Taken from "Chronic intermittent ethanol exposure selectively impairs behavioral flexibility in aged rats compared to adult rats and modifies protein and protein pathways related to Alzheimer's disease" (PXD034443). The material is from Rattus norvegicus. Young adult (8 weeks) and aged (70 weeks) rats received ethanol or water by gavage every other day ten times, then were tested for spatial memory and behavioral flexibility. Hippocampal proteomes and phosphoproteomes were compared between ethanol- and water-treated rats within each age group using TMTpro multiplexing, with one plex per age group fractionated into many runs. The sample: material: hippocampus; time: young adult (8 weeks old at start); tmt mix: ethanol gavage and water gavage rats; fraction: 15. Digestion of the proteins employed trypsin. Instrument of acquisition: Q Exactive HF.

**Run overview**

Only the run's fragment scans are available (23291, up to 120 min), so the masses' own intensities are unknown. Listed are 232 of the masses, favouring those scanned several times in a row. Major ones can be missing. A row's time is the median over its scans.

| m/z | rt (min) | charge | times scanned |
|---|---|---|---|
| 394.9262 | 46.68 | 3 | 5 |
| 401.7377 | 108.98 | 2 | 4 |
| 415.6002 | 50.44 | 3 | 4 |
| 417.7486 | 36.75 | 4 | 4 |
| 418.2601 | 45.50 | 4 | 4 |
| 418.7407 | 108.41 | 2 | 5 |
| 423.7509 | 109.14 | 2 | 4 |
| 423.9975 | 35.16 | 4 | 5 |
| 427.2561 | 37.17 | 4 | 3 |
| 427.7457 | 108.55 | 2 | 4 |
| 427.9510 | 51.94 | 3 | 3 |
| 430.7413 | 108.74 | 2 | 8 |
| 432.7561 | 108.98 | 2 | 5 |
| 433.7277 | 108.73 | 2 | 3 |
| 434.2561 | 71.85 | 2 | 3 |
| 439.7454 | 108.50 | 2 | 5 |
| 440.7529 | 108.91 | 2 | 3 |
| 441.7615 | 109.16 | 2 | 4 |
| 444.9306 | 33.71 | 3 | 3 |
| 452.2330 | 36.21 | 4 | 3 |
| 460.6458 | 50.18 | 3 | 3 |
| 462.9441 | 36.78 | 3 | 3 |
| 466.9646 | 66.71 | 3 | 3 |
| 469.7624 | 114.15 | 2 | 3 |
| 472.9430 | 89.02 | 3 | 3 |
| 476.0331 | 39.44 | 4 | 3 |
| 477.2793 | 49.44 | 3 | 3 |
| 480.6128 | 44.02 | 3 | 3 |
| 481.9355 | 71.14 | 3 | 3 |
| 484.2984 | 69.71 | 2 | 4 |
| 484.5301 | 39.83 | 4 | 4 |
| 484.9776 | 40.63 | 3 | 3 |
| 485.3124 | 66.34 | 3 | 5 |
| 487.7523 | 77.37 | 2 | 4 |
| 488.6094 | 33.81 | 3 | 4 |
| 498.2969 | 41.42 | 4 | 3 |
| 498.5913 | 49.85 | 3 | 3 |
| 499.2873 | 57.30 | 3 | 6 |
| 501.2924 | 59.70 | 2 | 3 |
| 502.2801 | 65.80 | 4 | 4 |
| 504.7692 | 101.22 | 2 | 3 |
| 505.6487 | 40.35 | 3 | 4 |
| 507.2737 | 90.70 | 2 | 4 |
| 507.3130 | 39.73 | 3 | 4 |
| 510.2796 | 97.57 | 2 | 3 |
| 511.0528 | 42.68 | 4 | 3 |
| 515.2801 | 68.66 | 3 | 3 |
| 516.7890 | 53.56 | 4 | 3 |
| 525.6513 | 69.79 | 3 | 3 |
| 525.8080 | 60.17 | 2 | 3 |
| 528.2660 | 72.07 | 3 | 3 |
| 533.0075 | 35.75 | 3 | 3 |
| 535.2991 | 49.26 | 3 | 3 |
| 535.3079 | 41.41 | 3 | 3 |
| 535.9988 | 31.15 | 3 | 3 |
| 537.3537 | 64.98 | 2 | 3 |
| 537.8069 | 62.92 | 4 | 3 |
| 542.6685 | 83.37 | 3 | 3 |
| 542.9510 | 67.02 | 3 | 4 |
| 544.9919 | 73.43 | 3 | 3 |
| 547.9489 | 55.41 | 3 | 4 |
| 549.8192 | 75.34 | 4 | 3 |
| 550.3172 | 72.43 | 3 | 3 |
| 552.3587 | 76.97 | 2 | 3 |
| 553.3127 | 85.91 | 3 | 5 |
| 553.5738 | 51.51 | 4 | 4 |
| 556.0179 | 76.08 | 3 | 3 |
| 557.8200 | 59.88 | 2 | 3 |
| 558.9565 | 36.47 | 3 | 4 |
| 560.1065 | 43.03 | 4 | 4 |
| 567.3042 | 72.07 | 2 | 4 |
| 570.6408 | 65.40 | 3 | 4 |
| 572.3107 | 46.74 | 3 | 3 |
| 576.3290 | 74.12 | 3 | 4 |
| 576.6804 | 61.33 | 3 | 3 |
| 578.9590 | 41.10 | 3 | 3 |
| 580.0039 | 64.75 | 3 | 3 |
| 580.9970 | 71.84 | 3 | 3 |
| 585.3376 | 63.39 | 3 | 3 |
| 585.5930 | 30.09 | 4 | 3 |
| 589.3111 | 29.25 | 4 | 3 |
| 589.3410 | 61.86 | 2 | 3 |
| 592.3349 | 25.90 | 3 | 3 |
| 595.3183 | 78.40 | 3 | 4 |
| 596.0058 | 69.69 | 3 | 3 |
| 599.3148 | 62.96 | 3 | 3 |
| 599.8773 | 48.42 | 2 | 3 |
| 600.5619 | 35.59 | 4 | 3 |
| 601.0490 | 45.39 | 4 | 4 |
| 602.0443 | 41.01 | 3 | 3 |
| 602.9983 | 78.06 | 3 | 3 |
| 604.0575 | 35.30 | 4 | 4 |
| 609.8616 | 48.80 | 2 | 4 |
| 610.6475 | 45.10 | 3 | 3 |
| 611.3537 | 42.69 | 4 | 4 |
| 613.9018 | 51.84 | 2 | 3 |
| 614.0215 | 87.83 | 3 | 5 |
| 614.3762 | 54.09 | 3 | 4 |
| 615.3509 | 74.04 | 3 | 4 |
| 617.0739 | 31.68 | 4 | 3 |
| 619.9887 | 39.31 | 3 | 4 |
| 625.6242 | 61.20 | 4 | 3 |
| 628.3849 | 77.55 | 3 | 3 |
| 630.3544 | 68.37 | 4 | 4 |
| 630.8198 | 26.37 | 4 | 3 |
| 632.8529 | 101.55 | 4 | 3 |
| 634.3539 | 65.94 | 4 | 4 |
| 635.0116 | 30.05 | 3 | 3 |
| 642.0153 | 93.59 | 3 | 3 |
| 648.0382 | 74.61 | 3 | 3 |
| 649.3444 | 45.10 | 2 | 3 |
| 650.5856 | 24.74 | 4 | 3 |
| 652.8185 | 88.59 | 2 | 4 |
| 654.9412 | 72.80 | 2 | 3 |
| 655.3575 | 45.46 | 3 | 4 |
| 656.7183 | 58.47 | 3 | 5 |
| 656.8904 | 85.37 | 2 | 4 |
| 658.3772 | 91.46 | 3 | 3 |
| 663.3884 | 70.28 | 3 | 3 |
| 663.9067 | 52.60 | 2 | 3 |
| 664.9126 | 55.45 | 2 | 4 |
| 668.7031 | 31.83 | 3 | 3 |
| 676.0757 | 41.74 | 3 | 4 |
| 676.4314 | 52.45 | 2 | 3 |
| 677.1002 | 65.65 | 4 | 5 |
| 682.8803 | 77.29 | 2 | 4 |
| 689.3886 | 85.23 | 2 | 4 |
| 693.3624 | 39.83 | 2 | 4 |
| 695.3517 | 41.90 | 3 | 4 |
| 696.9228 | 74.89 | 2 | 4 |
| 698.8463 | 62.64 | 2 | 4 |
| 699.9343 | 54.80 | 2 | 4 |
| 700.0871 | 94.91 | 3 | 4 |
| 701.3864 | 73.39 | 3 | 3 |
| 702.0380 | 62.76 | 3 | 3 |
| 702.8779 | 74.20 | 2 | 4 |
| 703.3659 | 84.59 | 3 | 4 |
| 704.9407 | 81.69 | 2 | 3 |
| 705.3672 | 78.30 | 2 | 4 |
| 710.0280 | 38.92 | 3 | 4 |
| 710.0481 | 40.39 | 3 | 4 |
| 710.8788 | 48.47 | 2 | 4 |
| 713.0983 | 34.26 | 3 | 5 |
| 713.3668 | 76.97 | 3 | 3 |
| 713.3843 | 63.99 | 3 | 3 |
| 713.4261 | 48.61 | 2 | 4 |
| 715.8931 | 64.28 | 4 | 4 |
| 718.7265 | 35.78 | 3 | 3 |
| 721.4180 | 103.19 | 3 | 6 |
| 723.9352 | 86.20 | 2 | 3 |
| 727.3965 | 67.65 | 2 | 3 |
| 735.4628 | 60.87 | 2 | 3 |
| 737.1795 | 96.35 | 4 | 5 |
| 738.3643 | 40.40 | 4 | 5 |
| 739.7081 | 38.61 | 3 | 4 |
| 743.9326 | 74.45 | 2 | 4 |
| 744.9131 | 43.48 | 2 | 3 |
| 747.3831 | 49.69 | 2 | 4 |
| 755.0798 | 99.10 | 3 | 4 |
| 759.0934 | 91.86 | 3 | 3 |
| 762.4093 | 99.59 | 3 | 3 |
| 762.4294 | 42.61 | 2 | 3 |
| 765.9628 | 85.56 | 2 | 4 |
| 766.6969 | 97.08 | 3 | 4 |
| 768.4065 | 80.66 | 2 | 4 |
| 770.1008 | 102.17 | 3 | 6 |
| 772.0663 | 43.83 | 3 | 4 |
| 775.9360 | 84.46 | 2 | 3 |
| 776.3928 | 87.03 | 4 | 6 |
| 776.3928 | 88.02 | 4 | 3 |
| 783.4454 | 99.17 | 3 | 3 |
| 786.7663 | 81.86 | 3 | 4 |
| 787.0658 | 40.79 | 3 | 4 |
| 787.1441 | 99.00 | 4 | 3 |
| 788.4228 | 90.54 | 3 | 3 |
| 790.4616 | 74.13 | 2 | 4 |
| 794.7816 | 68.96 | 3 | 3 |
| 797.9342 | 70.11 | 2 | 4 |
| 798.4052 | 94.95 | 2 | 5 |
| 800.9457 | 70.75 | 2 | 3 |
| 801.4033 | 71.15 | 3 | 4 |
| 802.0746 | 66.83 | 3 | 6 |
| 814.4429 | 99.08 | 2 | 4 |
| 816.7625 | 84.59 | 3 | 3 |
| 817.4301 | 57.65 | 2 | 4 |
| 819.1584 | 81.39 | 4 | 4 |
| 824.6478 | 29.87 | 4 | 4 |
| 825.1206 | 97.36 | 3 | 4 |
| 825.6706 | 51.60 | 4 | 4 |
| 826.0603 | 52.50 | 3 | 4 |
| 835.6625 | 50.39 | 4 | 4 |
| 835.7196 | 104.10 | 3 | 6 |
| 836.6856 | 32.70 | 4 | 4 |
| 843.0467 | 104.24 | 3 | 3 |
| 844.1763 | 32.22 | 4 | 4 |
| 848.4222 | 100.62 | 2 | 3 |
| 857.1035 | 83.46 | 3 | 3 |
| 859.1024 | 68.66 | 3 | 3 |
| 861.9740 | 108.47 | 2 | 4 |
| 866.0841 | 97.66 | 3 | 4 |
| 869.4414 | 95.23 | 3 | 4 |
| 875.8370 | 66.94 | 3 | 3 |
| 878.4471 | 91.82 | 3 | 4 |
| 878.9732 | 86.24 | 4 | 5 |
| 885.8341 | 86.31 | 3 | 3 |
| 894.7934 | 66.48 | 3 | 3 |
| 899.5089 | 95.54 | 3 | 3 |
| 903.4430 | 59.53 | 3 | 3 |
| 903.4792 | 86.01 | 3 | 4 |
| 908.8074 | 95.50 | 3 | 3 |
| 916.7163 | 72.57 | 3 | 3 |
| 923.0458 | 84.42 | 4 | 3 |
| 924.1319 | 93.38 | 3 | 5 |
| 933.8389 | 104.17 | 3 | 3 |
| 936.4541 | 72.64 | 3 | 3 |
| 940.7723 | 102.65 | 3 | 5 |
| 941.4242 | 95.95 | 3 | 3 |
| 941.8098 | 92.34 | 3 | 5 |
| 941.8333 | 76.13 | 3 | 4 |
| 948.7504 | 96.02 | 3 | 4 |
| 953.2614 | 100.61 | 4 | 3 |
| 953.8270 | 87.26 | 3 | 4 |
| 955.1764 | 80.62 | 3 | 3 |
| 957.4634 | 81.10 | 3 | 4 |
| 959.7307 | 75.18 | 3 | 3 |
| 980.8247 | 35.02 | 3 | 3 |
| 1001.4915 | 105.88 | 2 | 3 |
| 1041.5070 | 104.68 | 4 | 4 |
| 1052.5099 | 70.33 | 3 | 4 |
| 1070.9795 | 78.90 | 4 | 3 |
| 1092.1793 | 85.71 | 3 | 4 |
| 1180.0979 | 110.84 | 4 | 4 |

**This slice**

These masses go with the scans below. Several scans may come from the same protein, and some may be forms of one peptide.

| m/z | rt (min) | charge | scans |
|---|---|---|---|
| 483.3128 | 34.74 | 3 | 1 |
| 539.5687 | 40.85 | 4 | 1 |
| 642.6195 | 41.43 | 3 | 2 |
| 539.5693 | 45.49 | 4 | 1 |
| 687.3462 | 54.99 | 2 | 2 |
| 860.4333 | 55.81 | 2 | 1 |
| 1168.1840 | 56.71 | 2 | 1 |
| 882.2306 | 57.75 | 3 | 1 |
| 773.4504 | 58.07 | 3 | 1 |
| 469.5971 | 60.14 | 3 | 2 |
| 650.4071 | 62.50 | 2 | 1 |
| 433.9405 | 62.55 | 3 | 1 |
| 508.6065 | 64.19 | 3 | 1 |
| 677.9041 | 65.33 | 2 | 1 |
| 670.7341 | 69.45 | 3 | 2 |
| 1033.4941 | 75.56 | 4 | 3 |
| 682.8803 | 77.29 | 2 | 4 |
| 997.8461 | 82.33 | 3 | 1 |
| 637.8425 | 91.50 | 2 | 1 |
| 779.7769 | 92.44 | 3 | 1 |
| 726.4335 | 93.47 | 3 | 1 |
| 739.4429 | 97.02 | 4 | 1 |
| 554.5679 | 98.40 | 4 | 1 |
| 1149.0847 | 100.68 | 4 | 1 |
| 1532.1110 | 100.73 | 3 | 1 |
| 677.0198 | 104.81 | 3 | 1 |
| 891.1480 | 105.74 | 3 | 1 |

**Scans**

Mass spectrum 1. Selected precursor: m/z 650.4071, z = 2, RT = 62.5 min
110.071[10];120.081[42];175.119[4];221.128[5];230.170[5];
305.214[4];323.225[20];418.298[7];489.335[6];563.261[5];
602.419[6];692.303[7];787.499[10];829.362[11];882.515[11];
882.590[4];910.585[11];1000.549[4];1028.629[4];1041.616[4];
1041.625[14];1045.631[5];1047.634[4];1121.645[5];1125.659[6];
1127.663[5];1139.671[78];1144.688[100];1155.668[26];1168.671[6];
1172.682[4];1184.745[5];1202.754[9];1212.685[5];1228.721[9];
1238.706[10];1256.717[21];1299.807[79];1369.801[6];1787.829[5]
Best match: (tmtpro)-LALGQLQRP (prob. 0.90)
Assigned peaks: 882.52 y8, 418.30 b1, 489.34 b2, 602.42 b3, 787.50 b5, 1184.75 b8, 1299.81 parent, 305.21 tag ion

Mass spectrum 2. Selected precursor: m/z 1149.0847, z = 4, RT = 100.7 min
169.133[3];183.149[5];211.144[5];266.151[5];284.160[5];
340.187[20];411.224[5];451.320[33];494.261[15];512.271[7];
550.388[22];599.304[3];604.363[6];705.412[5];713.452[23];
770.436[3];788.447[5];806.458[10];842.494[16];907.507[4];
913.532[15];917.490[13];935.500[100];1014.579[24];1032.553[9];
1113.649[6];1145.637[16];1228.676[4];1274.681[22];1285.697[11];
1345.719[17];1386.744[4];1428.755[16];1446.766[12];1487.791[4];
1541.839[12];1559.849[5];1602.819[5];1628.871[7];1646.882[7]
Best match: (tmtpro)-LADTTEPLEATLSPVSIDSAASGDTMLDTTGDVTAEYVK(tmtpro) (prob. 0.99)
Assigned peaks: 451.32 y1, 550.39 y2, 713.45 y3, 842.49 y4, 913.53 y5, 1014.58 y6, 1113.65 y7, 1228.68 y8, 1285.70 y9, 1386.74 y10, 1487.79 y11, 1602.82 y12, 604.36 b3, 705.41 b4, 806.46 b5, 935.50 b6, 1032.55 b7, 1145.64 b8, 1274.68 b9, 1345.72 b10, 1446.77 b11, 1559.85 b12, 1646.88 b13, 788.45 b5-H2O, 917.49 b6-H2O, 1428.76 b11-H2O, 1541.84 b12-H2O, 1628.87 b13-H2O, 907.51 a6, 183.15 internal PL-CO, 211.14 internal PL, 266.15 internal SPV-H2O, 284.16 internal SPV, 340.19 internal EPL, 411.22 internal PLEA, 512.27 internal PLEAT, 599.30 internal PVSIDS

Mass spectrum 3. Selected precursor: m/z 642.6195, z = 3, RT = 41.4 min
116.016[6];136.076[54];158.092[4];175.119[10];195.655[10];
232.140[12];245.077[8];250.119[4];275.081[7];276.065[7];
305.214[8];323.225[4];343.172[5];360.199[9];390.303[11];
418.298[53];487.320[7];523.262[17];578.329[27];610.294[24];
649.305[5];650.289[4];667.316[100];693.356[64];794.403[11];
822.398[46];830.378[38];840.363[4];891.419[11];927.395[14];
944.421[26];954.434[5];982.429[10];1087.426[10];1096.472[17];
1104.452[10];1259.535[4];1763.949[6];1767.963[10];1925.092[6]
Best match: (tmtpro)-IC(cam)DEC(cam)NYGSYQGR (prob. 0.99)
Assigned peaks: 175.12 y1, 232.14 y2, 360.20 y3, 523.26 y4, 610.29 y5, 667.32 y6, 830.38 y7, 944.42 y8, 1104.45 y9, 418.30 b1, 578.33 b2, 693.36 b3, 822.40 b4, 982.43 b5, 1096.47 b6, 1259.54 b7, 158.09 y1-NH3, 343.17 y3-NH3, 649.31 y6-H2O, 650.29 y6-NH3, 927.40 y8-NH3, 1087.43 y9-NH3, 390.30 a1, 794.40 a4, 954.43 a5, 245.08 internal DE, 275.08 internal C(cam)N, 276.07 internal C(cam)D, 136.08 immonium Y, 305.21 tag ion

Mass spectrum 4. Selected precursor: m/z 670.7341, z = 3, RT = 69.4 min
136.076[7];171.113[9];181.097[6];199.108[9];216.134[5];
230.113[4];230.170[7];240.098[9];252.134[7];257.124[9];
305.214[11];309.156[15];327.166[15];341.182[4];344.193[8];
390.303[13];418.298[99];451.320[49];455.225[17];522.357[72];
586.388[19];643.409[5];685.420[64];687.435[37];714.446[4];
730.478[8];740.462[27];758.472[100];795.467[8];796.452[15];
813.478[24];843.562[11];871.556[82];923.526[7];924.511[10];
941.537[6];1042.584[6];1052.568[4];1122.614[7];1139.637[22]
Best match: (tmtpro)-LPATALPTQQYAK(tmtpro) (prob. 0.99)
Assigned peaks: 451.32 y1, 522.36 y2, 685.42 y3, 813.48 y4, 941.54 y5, 1042.58 y6, 1139.64 y7, 418.30 b1, 586.39 b3, 687.44 b4, 758.47 b5, 871.56 b6, 795.47 y4-H2O, 796.45 y4-NH3, 924.51 y5-NH3, 1122.61 y7-NH3, 740.46 b5-H2O, 390.30 a1, 730.48 a5, 843.56 a6, 171.11 internal PT-CO, 181.10 internal PT-H2O, 199.11 internal PT, 230.11 internal TQ, 257.12 internal QQ, 309.16 internal PTQ-H2O, 327.17 internal PTQ, 341.18 internal PATA, 455.23 internal PTQQ, 136.08 immonium Y, 305.21 tag ion

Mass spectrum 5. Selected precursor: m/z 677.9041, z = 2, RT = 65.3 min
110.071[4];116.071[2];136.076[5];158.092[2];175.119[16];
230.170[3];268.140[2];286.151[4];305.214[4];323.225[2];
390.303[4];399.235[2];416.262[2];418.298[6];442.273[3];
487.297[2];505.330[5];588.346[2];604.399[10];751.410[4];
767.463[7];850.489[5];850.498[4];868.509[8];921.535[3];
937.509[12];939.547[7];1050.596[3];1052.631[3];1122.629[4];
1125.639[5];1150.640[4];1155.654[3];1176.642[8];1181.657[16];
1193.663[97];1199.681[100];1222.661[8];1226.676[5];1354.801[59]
Best match: (tmtpro)-LSVYTALQR (prob. 0.99)
Assigned peaks: 175.12 y1, 416.26 y3, 487.30 y4, 588.35 y5, 751.41 y6, 937.51 y8, 418.30 b1, 505.33 b2, 604.40 b3, 767.46 b4, 868.51 b5, 939.55 b6, 1052.63 b7, 158.09 y1-NH3, 286.15 y2-NH3, 399.24 y3-NH3, 850.50 b5-H2O, 921.54 b6-H2O, 390.30 a1, 1354.80 parent, 136.08 immonium Y, 305.21 tag ion

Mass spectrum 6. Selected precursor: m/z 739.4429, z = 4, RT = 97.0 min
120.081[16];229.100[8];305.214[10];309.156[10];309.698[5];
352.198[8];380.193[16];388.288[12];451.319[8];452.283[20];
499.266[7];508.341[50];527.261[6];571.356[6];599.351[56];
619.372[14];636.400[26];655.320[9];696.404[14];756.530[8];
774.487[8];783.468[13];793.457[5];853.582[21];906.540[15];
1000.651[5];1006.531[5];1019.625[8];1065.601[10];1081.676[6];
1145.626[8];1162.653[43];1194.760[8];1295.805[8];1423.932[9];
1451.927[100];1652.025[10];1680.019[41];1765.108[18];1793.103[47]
Best match: (tmtpro)-FFPPILK(tmtpro)PMLPPNAFQGK(tmtpro) (prob. 0.99)
Assigned peaks: 451.32 y1, 508.34 y2, 636.40 y3, 783.47 y4, 1065.60 y7, 1162.65 y8, 452.28 b1, 599.35 b2, 696.40 b3, 793.46 b4, 906.54 b5, 1019.63 b6, 1451.93 b7, 1680.02 b9, 1793.10 b10, 619.37 y3-NH3, 1145.63 y8-NH3, 571.36 a2, 1423.93 a7, 1652.03 a9, 1765.11 a10, 229.10 internal PM, 309.16 internal PPN, 380.19 internal PPNA, 527.26 internal PPNAF, 655.32 internal PPNAFQ, 756.53 internal PILK(tmtpro), 774.49 internal LK(tmtpro)PM, 853.58 internal PPILK(tmtpro), 120.08 immonium F, 305.21 tag ion

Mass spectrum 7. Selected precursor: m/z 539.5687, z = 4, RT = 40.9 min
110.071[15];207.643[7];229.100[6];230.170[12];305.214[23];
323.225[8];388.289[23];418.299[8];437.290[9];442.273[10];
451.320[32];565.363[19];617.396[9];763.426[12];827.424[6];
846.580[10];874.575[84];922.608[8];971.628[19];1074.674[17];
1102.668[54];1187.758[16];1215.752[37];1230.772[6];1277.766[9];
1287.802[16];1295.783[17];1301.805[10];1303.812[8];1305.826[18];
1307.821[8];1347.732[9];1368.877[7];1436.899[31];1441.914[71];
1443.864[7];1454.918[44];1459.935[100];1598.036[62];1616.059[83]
Best match: (tmtpro)-HK(tmtpro)PMLIDM(ox)NK(tmtpro) (prob. 0.99)
Assigned peaks: 451.32 y1, 565.36 y2, 827.42 y4, 442.27 b1, 874.58 b2, 971.63 b3, 1102.67 b4, 1215.75 b5, 1443.86 b7, 763.43 y4-CH4SO, 846.58 a2, 1074.67 a4, 1187.76 a5, 110.07 immonium H, 305.21 tag ion

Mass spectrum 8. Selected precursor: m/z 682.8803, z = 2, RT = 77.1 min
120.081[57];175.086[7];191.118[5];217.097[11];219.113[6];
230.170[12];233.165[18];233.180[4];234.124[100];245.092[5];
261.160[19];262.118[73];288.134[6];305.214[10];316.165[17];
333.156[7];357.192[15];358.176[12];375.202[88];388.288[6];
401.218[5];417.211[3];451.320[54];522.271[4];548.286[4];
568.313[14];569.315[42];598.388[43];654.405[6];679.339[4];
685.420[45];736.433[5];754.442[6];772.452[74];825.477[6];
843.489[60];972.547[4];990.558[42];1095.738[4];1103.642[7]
Best match: NFLFASSFK(tmtpro) (prob. 0.99)
Assigned peaks: 451.32 y1, 598.39 y2, 685.42 y3, 772.45 y4, 843.49 y5, 990.56 y6, 1103.64 y7, 262.12 b2, 375.20 b3, 522.27 b4, 754.44 y4-H2O, 825.48 y5-H2O, 972.55 y6-H2O, 245.09 b2-NH3, 357.19 b3-H2O, 358.18 b3-NH3, 234.12 a2, 191.12 internal FA-CO, 219.11 internal FA, 233.17 internal FL-CO, 261.16 internal FL, 120.08 immonium F, 305.21 tag ion

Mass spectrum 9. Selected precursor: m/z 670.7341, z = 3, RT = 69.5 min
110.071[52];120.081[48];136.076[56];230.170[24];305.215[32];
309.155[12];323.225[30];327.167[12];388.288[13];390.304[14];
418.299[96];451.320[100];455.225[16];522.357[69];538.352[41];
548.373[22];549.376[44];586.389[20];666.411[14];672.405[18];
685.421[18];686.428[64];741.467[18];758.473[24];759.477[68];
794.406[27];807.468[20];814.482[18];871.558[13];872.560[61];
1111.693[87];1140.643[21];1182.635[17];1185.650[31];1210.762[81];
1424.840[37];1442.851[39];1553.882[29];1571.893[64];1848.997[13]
The same precursor as scan 4 and at about the same time. Recurring here: scan 4's b1, b3, b5, b6, y1, y2 and y3.
Best match: (tmtpro)-LPATALPTQQYAK(tmtpro) (prob. 0.99)
Assigned peaks: 451.32 y1, 522.36 y2, 685.42 y3, 418.30 b1, 586.39 b3, 758.47 b5, 871.56 b6, 390.30 a1, 309.16 internal PTQ-H2O, 327.17 internal PTQ, 455.23 internal PTQQ, 136.08 immonium Y, 305.22 tag ion

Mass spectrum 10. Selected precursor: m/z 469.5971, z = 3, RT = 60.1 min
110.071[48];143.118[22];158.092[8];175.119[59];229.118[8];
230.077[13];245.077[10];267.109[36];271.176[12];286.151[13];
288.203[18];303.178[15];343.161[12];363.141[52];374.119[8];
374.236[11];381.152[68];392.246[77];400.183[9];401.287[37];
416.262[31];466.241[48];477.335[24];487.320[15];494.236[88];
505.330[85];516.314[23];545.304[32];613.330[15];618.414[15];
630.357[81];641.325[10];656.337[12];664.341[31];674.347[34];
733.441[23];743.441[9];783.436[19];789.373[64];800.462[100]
Best match: (tmtpro)-SILDEELQR (prob. 0.99)
Assigned peaks: 175.12 y1, 303.18 y2, 416.26 y3, 545.30 y4, 674.35 y5, 789.37 y6, 392.25 b1, 505.33 b2, 618.41 b3, 733.44 b4, 158.09 y1-NH3, 286.15 y2-NH3, 656.34 y5-H2O, 487.32 b2-H2O, 477.34 a2, 374.12 internal DEE

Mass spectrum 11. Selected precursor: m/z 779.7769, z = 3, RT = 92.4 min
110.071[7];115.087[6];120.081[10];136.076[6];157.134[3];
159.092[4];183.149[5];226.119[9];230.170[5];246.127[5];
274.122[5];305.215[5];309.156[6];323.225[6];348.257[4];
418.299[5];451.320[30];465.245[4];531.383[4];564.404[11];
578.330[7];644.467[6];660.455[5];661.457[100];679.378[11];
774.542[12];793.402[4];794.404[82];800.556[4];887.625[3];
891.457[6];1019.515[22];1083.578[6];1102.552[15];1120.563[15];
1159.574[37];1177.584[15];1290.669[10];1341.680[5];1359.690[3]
Best match: (tmtpro)-C(cam)ITDPQTGLC(cam)LLPLK(tmtpro) (prob. 0.99)
Assigned peaks: 451.32 y1, 564.40 y2, 661.46 y3, 774.54 y4, 887.63 y5, 465.25 b1, 578.33 b2, 679.38 b3, 794.40 b4, 891.46 b5, 1019.52 b6, 1120.56 b7, 1177.58 b8, 1290.67 b9, 1102.55 b7-H2O, 1159.57 b8-H2O, 226.12 internal PQ, 246.13 internal LC(cam)-CO, 274.12 internal LC(cam), 305.22 tag ion

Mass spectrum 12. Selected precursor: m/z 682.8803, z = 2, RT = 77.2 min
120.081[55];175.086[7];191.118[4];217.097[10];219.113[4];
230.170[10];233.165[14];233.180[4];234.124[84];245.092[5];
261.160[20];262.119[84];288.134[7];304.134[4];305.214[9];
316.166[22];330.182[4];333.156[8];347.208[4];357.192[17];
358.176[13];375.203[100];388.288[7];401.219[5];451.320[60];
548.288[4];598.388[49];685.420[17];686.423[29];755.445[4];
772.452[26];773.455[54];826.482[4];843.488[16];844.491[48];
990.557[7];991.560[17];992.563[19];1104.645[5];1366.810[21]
The same precursor as scan 8 and at about the same time. Shared peaks include scan 8's b2, b3, y1, y2, y3, y4, y5 and y6.
Best match: NFLFASSFK(tmtpro) (prob. 0.99)
Assigned peaks: 451.32 y1, 598.39 y2, 685.42 y3, 772.45 y4, 843.49 y5, 990.56 y6, 262.12 b2, 375.20 b3, 245.09 b2-NH3, 357.19 b3-H2O, 358.18 b3-NH3, 234.12 a2, 347.21 a3, 191.12 internal FA-CO, 219.11 internal FA, 233.17 internal FL-CO, 261.16 internal FL, 120.08 immonium F, 305.21 tag ion

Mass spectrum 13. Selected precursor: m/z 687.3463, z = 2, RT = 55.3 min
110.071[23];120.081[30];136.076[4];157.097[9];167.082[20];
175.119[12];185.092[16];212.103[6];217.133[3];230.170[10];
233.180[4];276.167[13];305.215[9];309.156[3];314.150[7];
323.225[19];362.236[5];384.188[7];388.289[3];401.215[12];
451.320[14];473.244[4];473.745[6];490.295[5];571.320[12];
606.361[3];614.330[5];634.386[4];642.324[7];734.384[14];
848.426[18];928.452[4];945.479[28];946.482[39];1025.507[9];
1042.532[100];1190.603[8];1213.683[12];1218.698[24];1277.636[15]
Best match: none found

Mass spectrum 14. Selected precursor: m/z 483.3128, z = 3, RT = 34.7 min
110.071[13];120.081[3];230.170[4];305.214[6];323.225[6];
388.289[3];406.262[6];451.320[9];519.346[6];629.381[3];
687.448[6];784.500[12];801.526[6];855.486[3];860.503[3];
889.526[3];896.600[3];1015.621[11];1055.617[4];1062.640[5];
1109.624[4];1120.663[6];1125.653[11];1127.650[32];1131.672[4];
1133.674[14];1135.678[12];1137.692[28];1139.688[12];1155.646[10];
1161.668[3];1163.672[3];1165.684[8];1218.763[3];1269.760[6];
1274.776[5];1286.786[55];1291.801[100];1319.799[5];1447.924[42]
Best match: (tmtpro)-TIQPPRK(tmtpro) (prob. 0.90)
Assigned peaks: 451.32 y1, 801.53 y4, 406.26 b1, 519.35 b2, 687.45 y3-NH3, 784.50 y4-NH3, 1447.92 parent, 305.21 tag ion

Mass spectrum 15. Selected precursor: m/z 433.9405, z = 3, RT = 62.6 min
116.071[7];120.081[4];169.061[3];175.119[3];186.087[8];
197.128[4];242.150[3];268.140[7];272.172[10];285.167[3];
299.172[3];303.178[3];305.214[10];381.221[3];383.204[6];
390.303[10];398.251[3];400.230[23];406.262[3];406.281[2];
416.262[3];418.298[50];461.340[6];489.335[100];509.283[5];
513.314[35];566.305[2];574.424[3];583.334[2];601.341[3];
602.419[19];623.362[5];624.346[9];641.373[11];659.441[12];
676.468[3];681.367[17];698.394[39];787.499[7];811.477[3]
The same neutral mass as scan 1, in a different charge state and at about the same time. The peaks in common include that scan's b1, b2, b3 and b5.
Best match: (tmtpro)-LALGQLQRP (prob. 0.99)
Assigned peaks: 116.07 y1, 272.17 y2, 400.23 y3, 513.31 y4, 641.37 y5, 698.39 y6, 811.48 y7, 418.30 b1, 489.34 b2, 602.42 b3, 659.44 b4, 787.50 b5, 383.20 y3-NH3, 624.35 y5-NH3, 681.37 y6-NH3, 390.30 a1, 461.34 a2, 574.42 a3, 186.09 internal GQ, 242.15 internal QL, 285.17 internal QR, 299.17 internal LGQ, 398.25 internal LQR, 305.21 tag ion

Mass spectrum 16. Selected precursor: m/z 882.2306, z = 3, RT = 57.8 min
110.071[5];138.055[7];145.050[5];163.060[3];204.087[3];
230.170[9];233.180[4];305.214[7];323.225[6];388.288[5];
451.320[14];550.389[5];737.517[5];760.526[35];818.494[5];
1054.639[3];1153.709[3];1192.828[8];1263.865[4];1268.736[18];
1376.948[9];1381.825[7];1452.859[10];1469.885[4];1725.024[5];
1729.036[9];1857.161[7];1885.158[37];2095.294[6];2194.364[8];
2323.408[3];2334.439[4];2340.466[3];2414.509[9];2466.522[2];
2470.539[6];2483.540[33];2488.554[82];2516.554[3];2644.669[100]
Best match: (tmtpro)-K(tmtpro)TSEVDLAK(tmtpro)PLVK(tmtpro) (prob. 0.99)
Assigned peaks: 451.32 y1, 550.39 y2, 760.53 y4, 1192.83 y5, 1263.87 y6, 1376.95 y7, 737.52 b1, 1054.64 b4, 1153.71 b5, 1268.74 b6, 1381.83 b7, 1452.86 b8, 1885.16 b9, 2095.29 b11, 2194.36 b12, 1857.16 a9, 2644.67 parent, 305.21 tag ion

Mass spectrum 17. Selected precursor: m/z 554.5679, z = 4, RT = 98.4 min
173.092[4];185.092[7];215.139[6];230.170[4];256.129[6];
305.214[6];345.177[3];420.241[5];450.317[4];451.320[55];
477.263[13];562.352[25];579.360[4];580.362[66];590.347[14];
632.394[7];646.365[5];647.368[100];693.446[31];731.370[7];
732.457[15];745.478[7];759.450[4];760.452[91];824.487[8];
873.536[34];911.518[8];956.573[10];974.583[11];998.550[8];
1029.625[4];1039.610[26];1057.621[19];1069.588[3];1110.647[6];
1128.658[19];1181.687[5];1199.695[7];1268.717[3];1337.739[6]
Best match: (tmtpro)-DGLGILTTAASSMLEK(tmtpro) (prob. 0.99)
Assigned peaks: 451.32 y1, 580.36 y2, 693.45 y3, 824.49 y4, 911.52 y5, 998.55 y6, 1069.59 y7, 420.24 b1, 477.26 b2, 590.35 b3, 647.37 b4, 760.45 b5, 873.54 b6, 974.58 b7, 956.57 b7-H2O, 1057.62 b8-H2O, 1128.66 b9-H2O, 1199.70 b10-H2O, 562.35 a3, 732.46 a5, 173.09 internal TA, 215.14 internal LT, 345.18 internal TTAA, 305.21 tag ion

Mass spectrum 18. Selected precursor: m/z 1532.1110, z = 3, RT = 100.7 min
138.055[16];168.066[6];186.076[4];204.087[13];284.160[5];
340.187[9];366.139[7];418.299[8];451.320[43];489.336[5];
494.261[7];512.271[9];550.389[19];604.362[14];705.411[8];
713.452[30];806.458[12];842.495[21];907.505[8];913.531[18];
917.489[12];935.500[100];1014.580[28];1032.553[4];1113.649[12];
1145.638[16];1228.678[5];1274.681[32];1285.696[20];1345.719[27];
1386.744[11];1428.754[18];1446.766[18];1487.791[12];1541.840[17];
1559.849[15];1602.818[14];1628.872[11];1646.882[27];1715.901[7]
Best match: (tmtpro)-LADTTEPLEATLSPVSIDSAASGDTMLDTTGDVTAEYVK(tmtpro) with an M+1 precursor (prob. 0.99)
Assigned peaks: 451.32 y1, 550.39 y2, 713.45 y3, 842.50 y4, 913.53 y5, 1014.58 y6, 1113.65 y7, 1228.68 y8, 1285.70 y9, 1386.74 y10, 1487.79 y11, 1602.82 y12, 1715.90 y13, 418.30 b1, 489.34 b2, 604.36 b3, 705.41 b4, 806.46 b5, 935.50 b6, 1032.55 b7, 1145.64 b8, 1274.68 b9, 1345.72 b10, 1446.77 b11, 1559.85 b12, 1646.88 b13, 917.49 b6-H2O, 1428.75 b11-H2O, 1541.84 b12-H2O, 1628.87 b13-H2O, 907.51 a6, 284.16 internal SPV, 340.19 internal EPL, 512.27 internal PLEAT

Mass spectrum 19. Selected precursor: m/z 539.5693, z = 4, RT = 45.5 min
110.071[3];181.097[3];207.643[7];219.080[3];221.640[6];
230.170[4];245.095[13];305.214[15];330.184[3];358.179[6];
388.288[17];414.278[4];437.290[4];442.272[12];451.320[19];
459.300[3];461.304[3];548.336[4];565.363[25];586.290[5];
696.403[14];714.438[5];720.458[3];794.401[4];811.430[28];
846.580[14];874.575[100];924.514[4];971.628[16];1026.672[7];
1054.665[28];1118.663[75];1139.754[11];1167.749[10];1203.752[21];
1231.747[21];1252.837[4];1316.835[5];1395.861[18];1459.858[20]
The same precursor as scan 7, but 5 min later. A modification may sit on another residue here, which would move the fragments between the two sites. The peaks in common include scan 7's b1, b2, b3, y1 and y2.
Best match: (tmtpro)-HK(tmtpro)PM(ox)LIDMNK(tmtpro) (prob. 0.99)
Assigned peaks: 451.32 y1, 565.36 y2, 696.40 y3, 811.43 y4, 924.51 y5, 442.27 b1, 221.64 b1++, 874.58 b2, 971.63 b3, 1118.66 b4, 1231.75 b5, 1459.86 b7, 548.34 y2-NH3, 794.40 y4-NH3, 1054.67 b4-CH4SO, 1167.75 b5-CH4SO, 1395.86 b7-CH4SO, 414.28 a1, 846.58 a2, 1203.75 a5, 245.10 internal PM(ox), 358.18 internal PM(ox)L, 586.29 internal PM(ox)LID, 110.07 immonium H, 305.21 tag ion

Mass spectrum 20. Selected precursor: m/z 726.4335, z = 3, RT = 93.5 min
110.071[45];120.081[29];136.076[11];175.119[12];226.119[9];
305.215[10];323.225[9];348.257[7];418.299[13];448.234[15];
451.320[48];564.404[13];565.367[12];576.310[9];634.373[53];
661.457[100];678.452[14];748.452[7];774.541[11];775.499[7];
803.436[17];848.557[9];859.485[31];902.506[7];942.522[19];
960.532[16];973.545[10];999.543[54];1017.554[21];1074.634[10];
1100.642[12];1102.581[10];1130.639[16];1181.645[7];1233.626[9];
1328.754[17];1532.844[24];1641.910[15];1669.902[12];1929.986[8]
Relative to scan 11, the neutral mass is about 160.03 Da lighter. Shared peaks include scan 11's y1, y2, y3 and y4. Shifted by that mass: that scan's b2 to 418.30 (b1 here), b4 to 634.37 (b3 here), b6 to 859.49 (b5 here), b7 to 960.53 (b6 here), b8 to 1017.55 (b7 here).
Best match: (tmtpro)-ITDPQTGLC(cam)LLPLK(tmtpro) (prob. 0.99)
Assigned peaks: 451.32 y1, 564.40 y2, 661.46 y3, 774.54 y4, 418.30 b1, 634.37 b3, 859.49 b5, 960.53 b6, 1017.55 b7, 1130.64 b8, 1641.91 y12-NH3, 942.52 b6-H2O, 999.54 b7-H2O, 226.12 internal PQ, 305.22 tag ion

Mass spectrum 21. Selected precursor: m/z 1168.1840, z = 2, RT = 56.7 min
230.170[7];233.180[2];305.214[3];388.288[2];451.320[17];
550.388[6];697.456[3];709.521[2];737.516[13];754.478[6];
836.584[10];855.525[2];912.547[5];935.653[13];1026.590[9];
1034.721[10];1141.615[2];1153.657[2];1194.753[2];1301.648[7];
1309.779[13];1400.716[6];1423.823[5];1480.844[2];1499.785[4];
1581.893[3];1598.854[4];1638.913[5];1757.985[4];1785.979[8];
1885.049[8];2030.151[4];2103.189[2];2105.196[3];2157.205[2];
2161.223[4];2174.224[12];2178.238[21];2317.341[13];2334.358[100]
Best match: (tmtpro)-K(tmtpro)VVVC(cam)DNGTGFVK(tmtpro) (prob. 0.99)
Assigned peaks: 451.32 y1, 550.39 y2, 697.46 y3, 754.48 y4, 855.53 y5, 912.55 y6, 1026.59 y7, 1141.62 y8, 1301.65 y9, 1400.72 y10, 1499.79 y11, 1598.85 y12, 737.52 b1, 836.58 b2, 935.65 b3, 1034.72 b4, 1194.75 b5, 1309.78 b6, 1423.82 b7, 1480.84 b8, 1581.89 b9, 1638.91 b10, 1785.98 b11, 1885.05 b12, 709.52 a1, 1757.99 a11, 305.21 tag ion

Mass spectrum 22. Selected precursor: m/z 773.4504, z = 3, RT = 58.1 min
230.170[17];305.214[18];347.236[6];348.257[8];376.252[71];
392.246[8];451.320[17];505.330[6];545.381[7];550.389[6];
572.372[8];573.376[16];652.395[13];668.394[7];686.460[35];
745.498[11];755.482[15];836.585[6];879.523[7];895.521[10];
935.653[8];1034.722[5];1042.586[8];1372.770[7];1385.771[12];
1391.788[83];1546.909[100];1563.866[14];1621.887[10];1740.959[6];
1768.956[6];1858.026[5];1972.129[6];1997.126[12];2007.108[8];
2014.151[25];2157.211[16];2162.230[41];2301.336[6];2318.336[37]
Best match: none found

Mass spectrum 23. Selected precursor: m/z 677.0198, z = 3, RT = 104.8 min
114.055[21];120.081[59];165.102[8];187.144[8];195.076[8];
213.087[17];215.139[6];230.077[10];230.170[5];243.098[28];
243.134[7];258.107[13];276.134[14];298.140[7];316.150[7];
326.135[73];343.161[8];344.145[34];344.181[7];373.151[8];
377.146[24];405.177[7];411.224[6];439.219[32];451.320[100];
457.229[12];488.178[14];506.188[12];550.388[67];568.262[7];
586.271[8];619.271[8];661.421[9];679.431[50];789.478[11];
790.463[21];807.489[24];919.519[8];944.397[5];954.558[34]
Best match: (ac)-AETLEFNDIFQEVK(tmtpro) (prob. 0.99)
Assigned peaks: 451.32 y1, 550.39 y2, 679.43 y3, 807.49 y4, 954.56 y5, 114.06 b1, 243.10 b2, 344.15 b3, 457.23 b4, 586.27 b5, 661.42 y3-H2O, 789.48 y4-H2O, 790.46 y4-NH3, 326.14 b3-H2O, 439.22 b4-H2O, 568.26 b5-H2O, 944.40 b8-H2O, 316.15 a3, 187.14 internal TL-CO, 215.14 internal TL, 230.08 internal ND, 243.13 internal LE, 258.11 internal QE, 276.13 internal FQ, 343.16 internal NDI, 344.18 internal ETL, 377.15 internal FND, 405.18 internal FQE, 506.19 internal EFND, 120.08 immonium F

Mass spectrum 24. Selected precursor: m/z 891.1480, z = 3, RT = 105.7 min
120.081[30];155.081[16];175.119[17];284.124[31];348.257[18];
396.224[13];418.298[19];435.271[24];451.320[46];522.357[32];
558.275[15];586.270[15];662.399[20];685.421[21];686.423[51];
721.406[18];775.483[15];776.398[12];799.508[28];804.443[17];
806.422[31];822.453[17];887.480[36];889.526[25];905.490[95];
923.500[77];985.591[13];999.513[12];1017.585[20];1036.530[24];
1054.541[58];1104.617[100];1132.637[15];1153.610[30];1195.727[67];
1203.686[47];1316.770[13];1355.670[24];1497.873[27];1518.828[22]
Best match: (tmtpro)-LTSDTTMVSDLVSQNINIFLR (prob. 0.99)
Assigned peaks: 175.12 y1, 435.27 y3, 662.40 y5, 775.48 y6, 889.53 y7, 1017.59 y8, 1104.62 y9, 1203.69 y10, 1316.77 y11, 1518.83 y13, 418.30 b1, 721.41 b4, 822.45 b5, 923.50 b6, 1054.54 b7, 1153.61 b8, 1355.67 b10, 804.44 b5-H2O, 905.49 b6-H2O, 1036.53 b7-H2O, 120.08 immonium F

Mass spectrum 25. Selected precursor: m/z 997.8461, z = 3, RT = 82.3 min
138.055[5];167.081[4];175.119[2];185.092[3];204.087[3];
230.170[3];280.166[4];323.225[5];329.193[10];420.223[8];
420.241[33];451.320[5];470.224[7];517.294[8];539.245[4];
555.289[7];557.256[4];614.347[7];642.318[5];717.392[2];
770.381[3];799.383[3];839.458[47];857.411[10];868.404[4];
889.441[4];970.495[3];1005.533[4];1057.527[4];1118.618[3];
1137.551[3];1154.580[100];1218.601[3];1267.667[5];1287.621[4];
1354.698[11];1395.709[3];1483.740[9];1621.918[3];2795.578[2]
Best match: (tmtpro)-DPPPQPSLGDSLESIPSLSQSPEPGR (prob. 0.99)
Assigned peaks: 175.12 y1, 329.19 y3, 555.29 y5, 642.32 y6, 770.38 y7, 857.41 y8, 970.50 y9, 1057.53 y10, 1154.58 y11, 1267.67 y12, 1354.70 y13, 1483.74 y14, 420.24 b1, 517.29 b2, 614.35 b3, 839.46 b5, 1395.71 b11, 1137.55 y11-NH3, 1005.53 b7-H2O, 1118.62 b8-H2O, 167.08 internal PS-H2O, 185.09 internal PS, 420.22 internal PPPQ, 470.22 internal PSLGD, 557.26 internal PSLGDS

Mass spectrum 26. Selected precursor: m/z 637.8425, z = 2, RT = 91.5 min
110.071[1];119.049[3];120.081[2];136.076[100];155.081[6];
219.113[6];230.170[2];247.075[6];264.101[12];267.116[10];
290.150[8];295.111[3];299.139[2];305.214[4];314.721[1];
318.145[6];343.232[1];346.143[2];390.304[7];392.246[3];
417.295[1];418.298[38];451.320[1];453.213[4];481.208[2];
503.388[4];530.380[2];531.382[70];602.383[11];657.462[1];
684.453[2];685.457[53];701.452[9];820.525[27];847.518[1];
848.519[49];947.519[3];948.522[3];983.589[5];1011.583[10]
Best match: (tmtpro)-LLPGYYMN (prob. 0.95)
Assigned peaks: 264.10 y2, 418.30 b1, 531.38 b2, 685.46 b4, 848.52 b5, 1011.58 b6, 247.08 y2-NH3, 390.30 a1, 503.39 a2, 657.46 a4, 820.53 a5, 983.59 a6, 155.08 internal PG, 267.12 internal YM-CO, 295.11 internal YM, 318.15 internal PGY, 481.21 internal PGYY, 136.08 immonium Y, 305.21 tag ion

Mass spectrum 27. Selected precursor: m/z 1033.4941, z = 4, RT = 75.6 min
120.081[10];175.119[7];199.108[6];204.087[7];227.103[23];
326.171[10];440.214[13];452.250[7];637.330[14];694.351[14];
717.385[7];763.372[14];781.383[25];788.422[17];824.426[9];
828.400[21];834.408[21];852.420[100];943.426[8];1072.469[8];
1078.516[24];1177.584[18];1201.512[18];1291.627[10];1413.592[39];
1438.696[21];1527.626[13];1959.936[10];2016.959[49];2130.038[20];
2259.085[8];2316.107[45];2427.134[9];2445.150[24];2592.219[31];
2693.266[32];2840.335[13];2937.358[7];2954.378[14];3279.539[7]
Best match: (tmtpro)-M(ox)GQGSAPEVNFTFEGEIGK(tmtpro)NPDEEDNTFYQR (prob. 0.99)
Assigned peaks: 175.12 y1, 828.40 y6, 943.43 y7, 1072.47 y8, 1201.51 y9, 1413.59 y11, 1527.63 y12, 1959.94 y13, 2016.96 y14, 2130.04 y15, 2259.09 y16, 2316.11 y17, 2445.15 y18, 2592.22 y19, 2693.27 y20, 2840.34 y21, 2954.38 y22, 3279.54 y25, 452.25 b1, 637.33 b3, 694.35 b4, 781.38 b5, 852.42 b6, 1078.52 b8, 1177.58 b9, 1291.63 b10, 1438.70 b11, 2427.13 y18-H2O, 2937.36 y22-NH3, 717.39 b5-CH4SO, 763.37 b5-H2O, 788.42 b6-CH4SO, 834.41 b6-H2O, 824.43 a6, 199.11 internal PE-CO, 227.10 internal PE, 326.17 internal PEV, 440.21 internal PEVN, 120.08 immonium F

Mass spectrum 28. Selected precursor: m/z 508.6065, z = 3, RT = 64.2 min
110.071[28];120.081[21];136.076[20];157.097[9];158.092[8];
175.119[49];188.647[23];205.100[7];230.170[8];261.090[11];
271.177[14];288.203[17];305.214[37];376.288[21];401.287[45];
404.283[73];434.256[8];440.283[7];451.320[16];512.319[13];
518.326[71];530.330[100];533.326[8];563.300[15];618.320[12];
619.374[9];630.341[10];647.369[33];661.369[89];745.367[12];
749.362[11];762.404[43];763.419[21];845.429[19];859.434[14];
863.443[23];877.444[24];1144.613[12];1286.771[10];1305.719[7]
Best match: (tmtpro)-VNEDTMELIR (prob. 0.99)
Assigned peaks: 175.12 y1, 288.20 y2, 401.29 y3, 530.33 y4, 661.37 y5, 877.44 y7, 404.28 b1, 518.33 b2, 647.37 b3, 863.44 b5, 158.09 y1-NH3, 271.18 y2-NH3, 512.32 y4-H2O, 859.43 y7-H2O, 630.34 b3-NH3, 745.37 b4-NH3, 845.43 b5-H2O, 376.29 a1, 619.37 a3, 762.40 parent++, 261.09 internal ME, 305.21 tag ion

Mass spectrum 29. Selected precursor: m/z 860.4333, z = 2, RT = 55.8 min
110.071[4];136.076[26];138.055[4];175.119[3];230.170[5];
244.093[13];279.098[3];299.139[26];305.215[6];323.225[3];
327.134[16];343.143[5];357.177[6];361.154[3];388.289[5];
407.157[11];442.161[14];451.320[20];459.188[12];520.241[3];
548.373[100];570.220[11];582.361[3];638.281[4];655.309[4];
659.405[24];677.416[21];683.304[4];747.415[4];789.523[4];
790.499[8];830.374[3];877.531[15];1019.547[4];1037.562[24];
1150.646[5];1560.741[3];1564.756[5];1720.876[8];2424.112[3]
Best match: YYDQIC(cam)SIEPK(tmtpro) (prob. 0.99)
Assigned peaks: 451.32 y1, 548.37 y2, 677.42 y3, 790.50 y4, 877.53 y5, 1037.56 y6, 1150.65 y7, 327.13 b2, 442.16 b3, 570.22 b4, 683.30 b5, 659.41 y3-H2O, 1019.55 y6-H2O, 299.14 a2, 655.31 a5, 244.09 internal DQ, 279.10 internal YD, 343.14 internal IC(cam)S-H2O, 357.18 internal DQI, 361.15 internal IC(cam)S, 407.16 internal YDQ, 520.24 internal YDQI, 136.08 immonium Y, 305.22 tag ion

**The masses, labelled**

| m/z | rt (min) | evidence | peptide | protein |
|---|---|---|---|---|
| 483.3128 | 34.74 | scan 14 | (tmtpro)-TIQPPRK(tmtpro) | a variant or close relative of Cd47 |
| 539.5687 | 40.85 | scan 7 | (tmtpro)-HK(tmtpro)PMLIDM(ox)NK(tmtpro) | Plec |
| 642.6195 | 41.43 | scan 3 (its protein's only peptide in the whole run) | (tmtpro)-IC(cam)DEC(cam)NYGSYQGR | Phf5a (rests on one peptide) |
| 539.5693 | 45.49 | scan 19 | (tmtpro)-HK(tmtpro)PM(ox)LIDMNK(tmtpro) | Plec |
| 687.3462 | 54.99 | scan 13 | unassigned | - |
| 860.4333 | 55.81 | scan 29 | YYDQIC(cam)SIEPK(tmtpro) | Pdcd6ip |
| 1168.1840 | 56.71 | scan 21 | (tmtpro)-K(tmtpro)VVVC(cam)DNGTGFVK(tmtpro) | Actr2 |
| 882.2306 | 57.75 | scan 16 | (tmtpro)-K(tmtpro)TSEVDLAK(tmtpro)PLVK(tmtpro) | Pdcd6ip |
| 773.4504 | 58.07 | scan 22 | unassigned | - |
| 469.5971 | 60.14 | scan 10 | (tmtpro)-SILDEELQR | Plec |
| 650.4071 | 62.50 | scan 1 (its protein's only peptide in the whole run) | (tmtpro)-LALGQLQRP | Bltp3b (rests on one peptide) |
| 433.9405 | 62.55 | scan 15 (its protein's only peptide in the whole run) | (tmtpro)-LALGQLQRP | Bltp3b (rests on one peptide) |
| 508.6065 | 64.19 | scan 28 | (tmtpro)-VNEDTMELIR | Slc27a4 |
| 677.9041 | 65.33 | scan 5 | (tmtpro)-LSVYTALQR | Plec |
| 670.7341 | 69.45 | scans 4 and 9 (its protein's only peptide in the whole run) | (tmtpro)-LPATALPTQQYAK(tmtpro) | AKT1 substrate 1 (Proline-rich) (Predicted), isoform CRA_e (A6JAT0) (rests on one peptide) |
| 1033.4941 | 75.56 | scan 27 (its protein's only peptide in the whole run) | (tmtpro)-M(ox)GQGSAPEVNFTFEGEIGK(tmtpro)NPDEEDNTFYQR | Lxn (rests on one peptide) |
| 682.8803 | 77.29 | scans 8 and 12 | NFLFASSFK(tmtpro) | Lgi1 |
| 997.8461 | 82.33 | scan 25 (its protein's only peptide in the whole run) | (tmtpro)-DPPPQPSLGDSLESIPSLSQSPEPGR | Rtn2 (rests on one peptide) |
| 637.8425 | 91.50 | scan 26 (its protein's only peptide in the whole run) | (tmtpro)-LLPGYYMN | Pip5k1c (or a close relative) (rests on one peptide) |
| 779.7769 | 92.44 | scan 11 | (tmtpro)-C(cam)ITDPQTGLC(cam)LLPLK(tmtpro) | Plec |
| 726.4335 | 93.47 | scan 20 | (tmtpro)-ITDPQTGLC(cam)LLPLK(tmtpro) | Plec |
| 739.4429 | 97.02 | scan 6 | (tmtpro)-FFPPILK(tmtpro)PMLPPNAFQGK(tmtpro) | Decr1 |
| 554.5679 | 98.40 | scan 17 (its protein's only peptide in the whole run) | (tmtpro)-DGLGILTTAASSMLEK(tmtpro) | Grin2a (rests on one peptide) |
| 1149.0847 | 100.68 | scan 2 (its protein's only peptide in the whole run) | (tmtpro)-LADTTEPLEATLSPVSIDSAASGDTMLDTTGDVTAEYVK(tmtpro) | Llgl1 (rests on one peptide) |
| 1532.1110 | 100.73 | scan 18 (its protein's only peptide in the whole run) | (tmtpro)-LADTTEPLEATLSPVSIDSAASGDTMLDTTGDVTAEYVK(tmtpro) with an M+1 precursor | Llgl1 (rests on one peptide) |
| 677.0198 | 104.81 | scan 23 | (ac)-AETLEFNDIFQEVK(tmtpro) | Ssrp1 |
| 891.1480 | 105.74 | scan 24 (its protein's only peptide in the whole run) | (tmtpro)-LTSDTTMVSDLVSQNINIFLR | Abcb9 (rests on one peptide) |

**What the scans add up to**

- Scans 5, 7, 10, 11, 19 and 20: 5 peptides of Plectin (Plec, P30427). These scans cover residues 343-352, 2343-2351, 2850-2858 and 4248-4262 of its 4687 residues.
- Scans 16 and 29: 2 peptides of Programmed cell death 6-interacting protein (Pdcd6ip, Q9QZA2). These scans cover residues 11-23 and 71-81 of its 873 residues.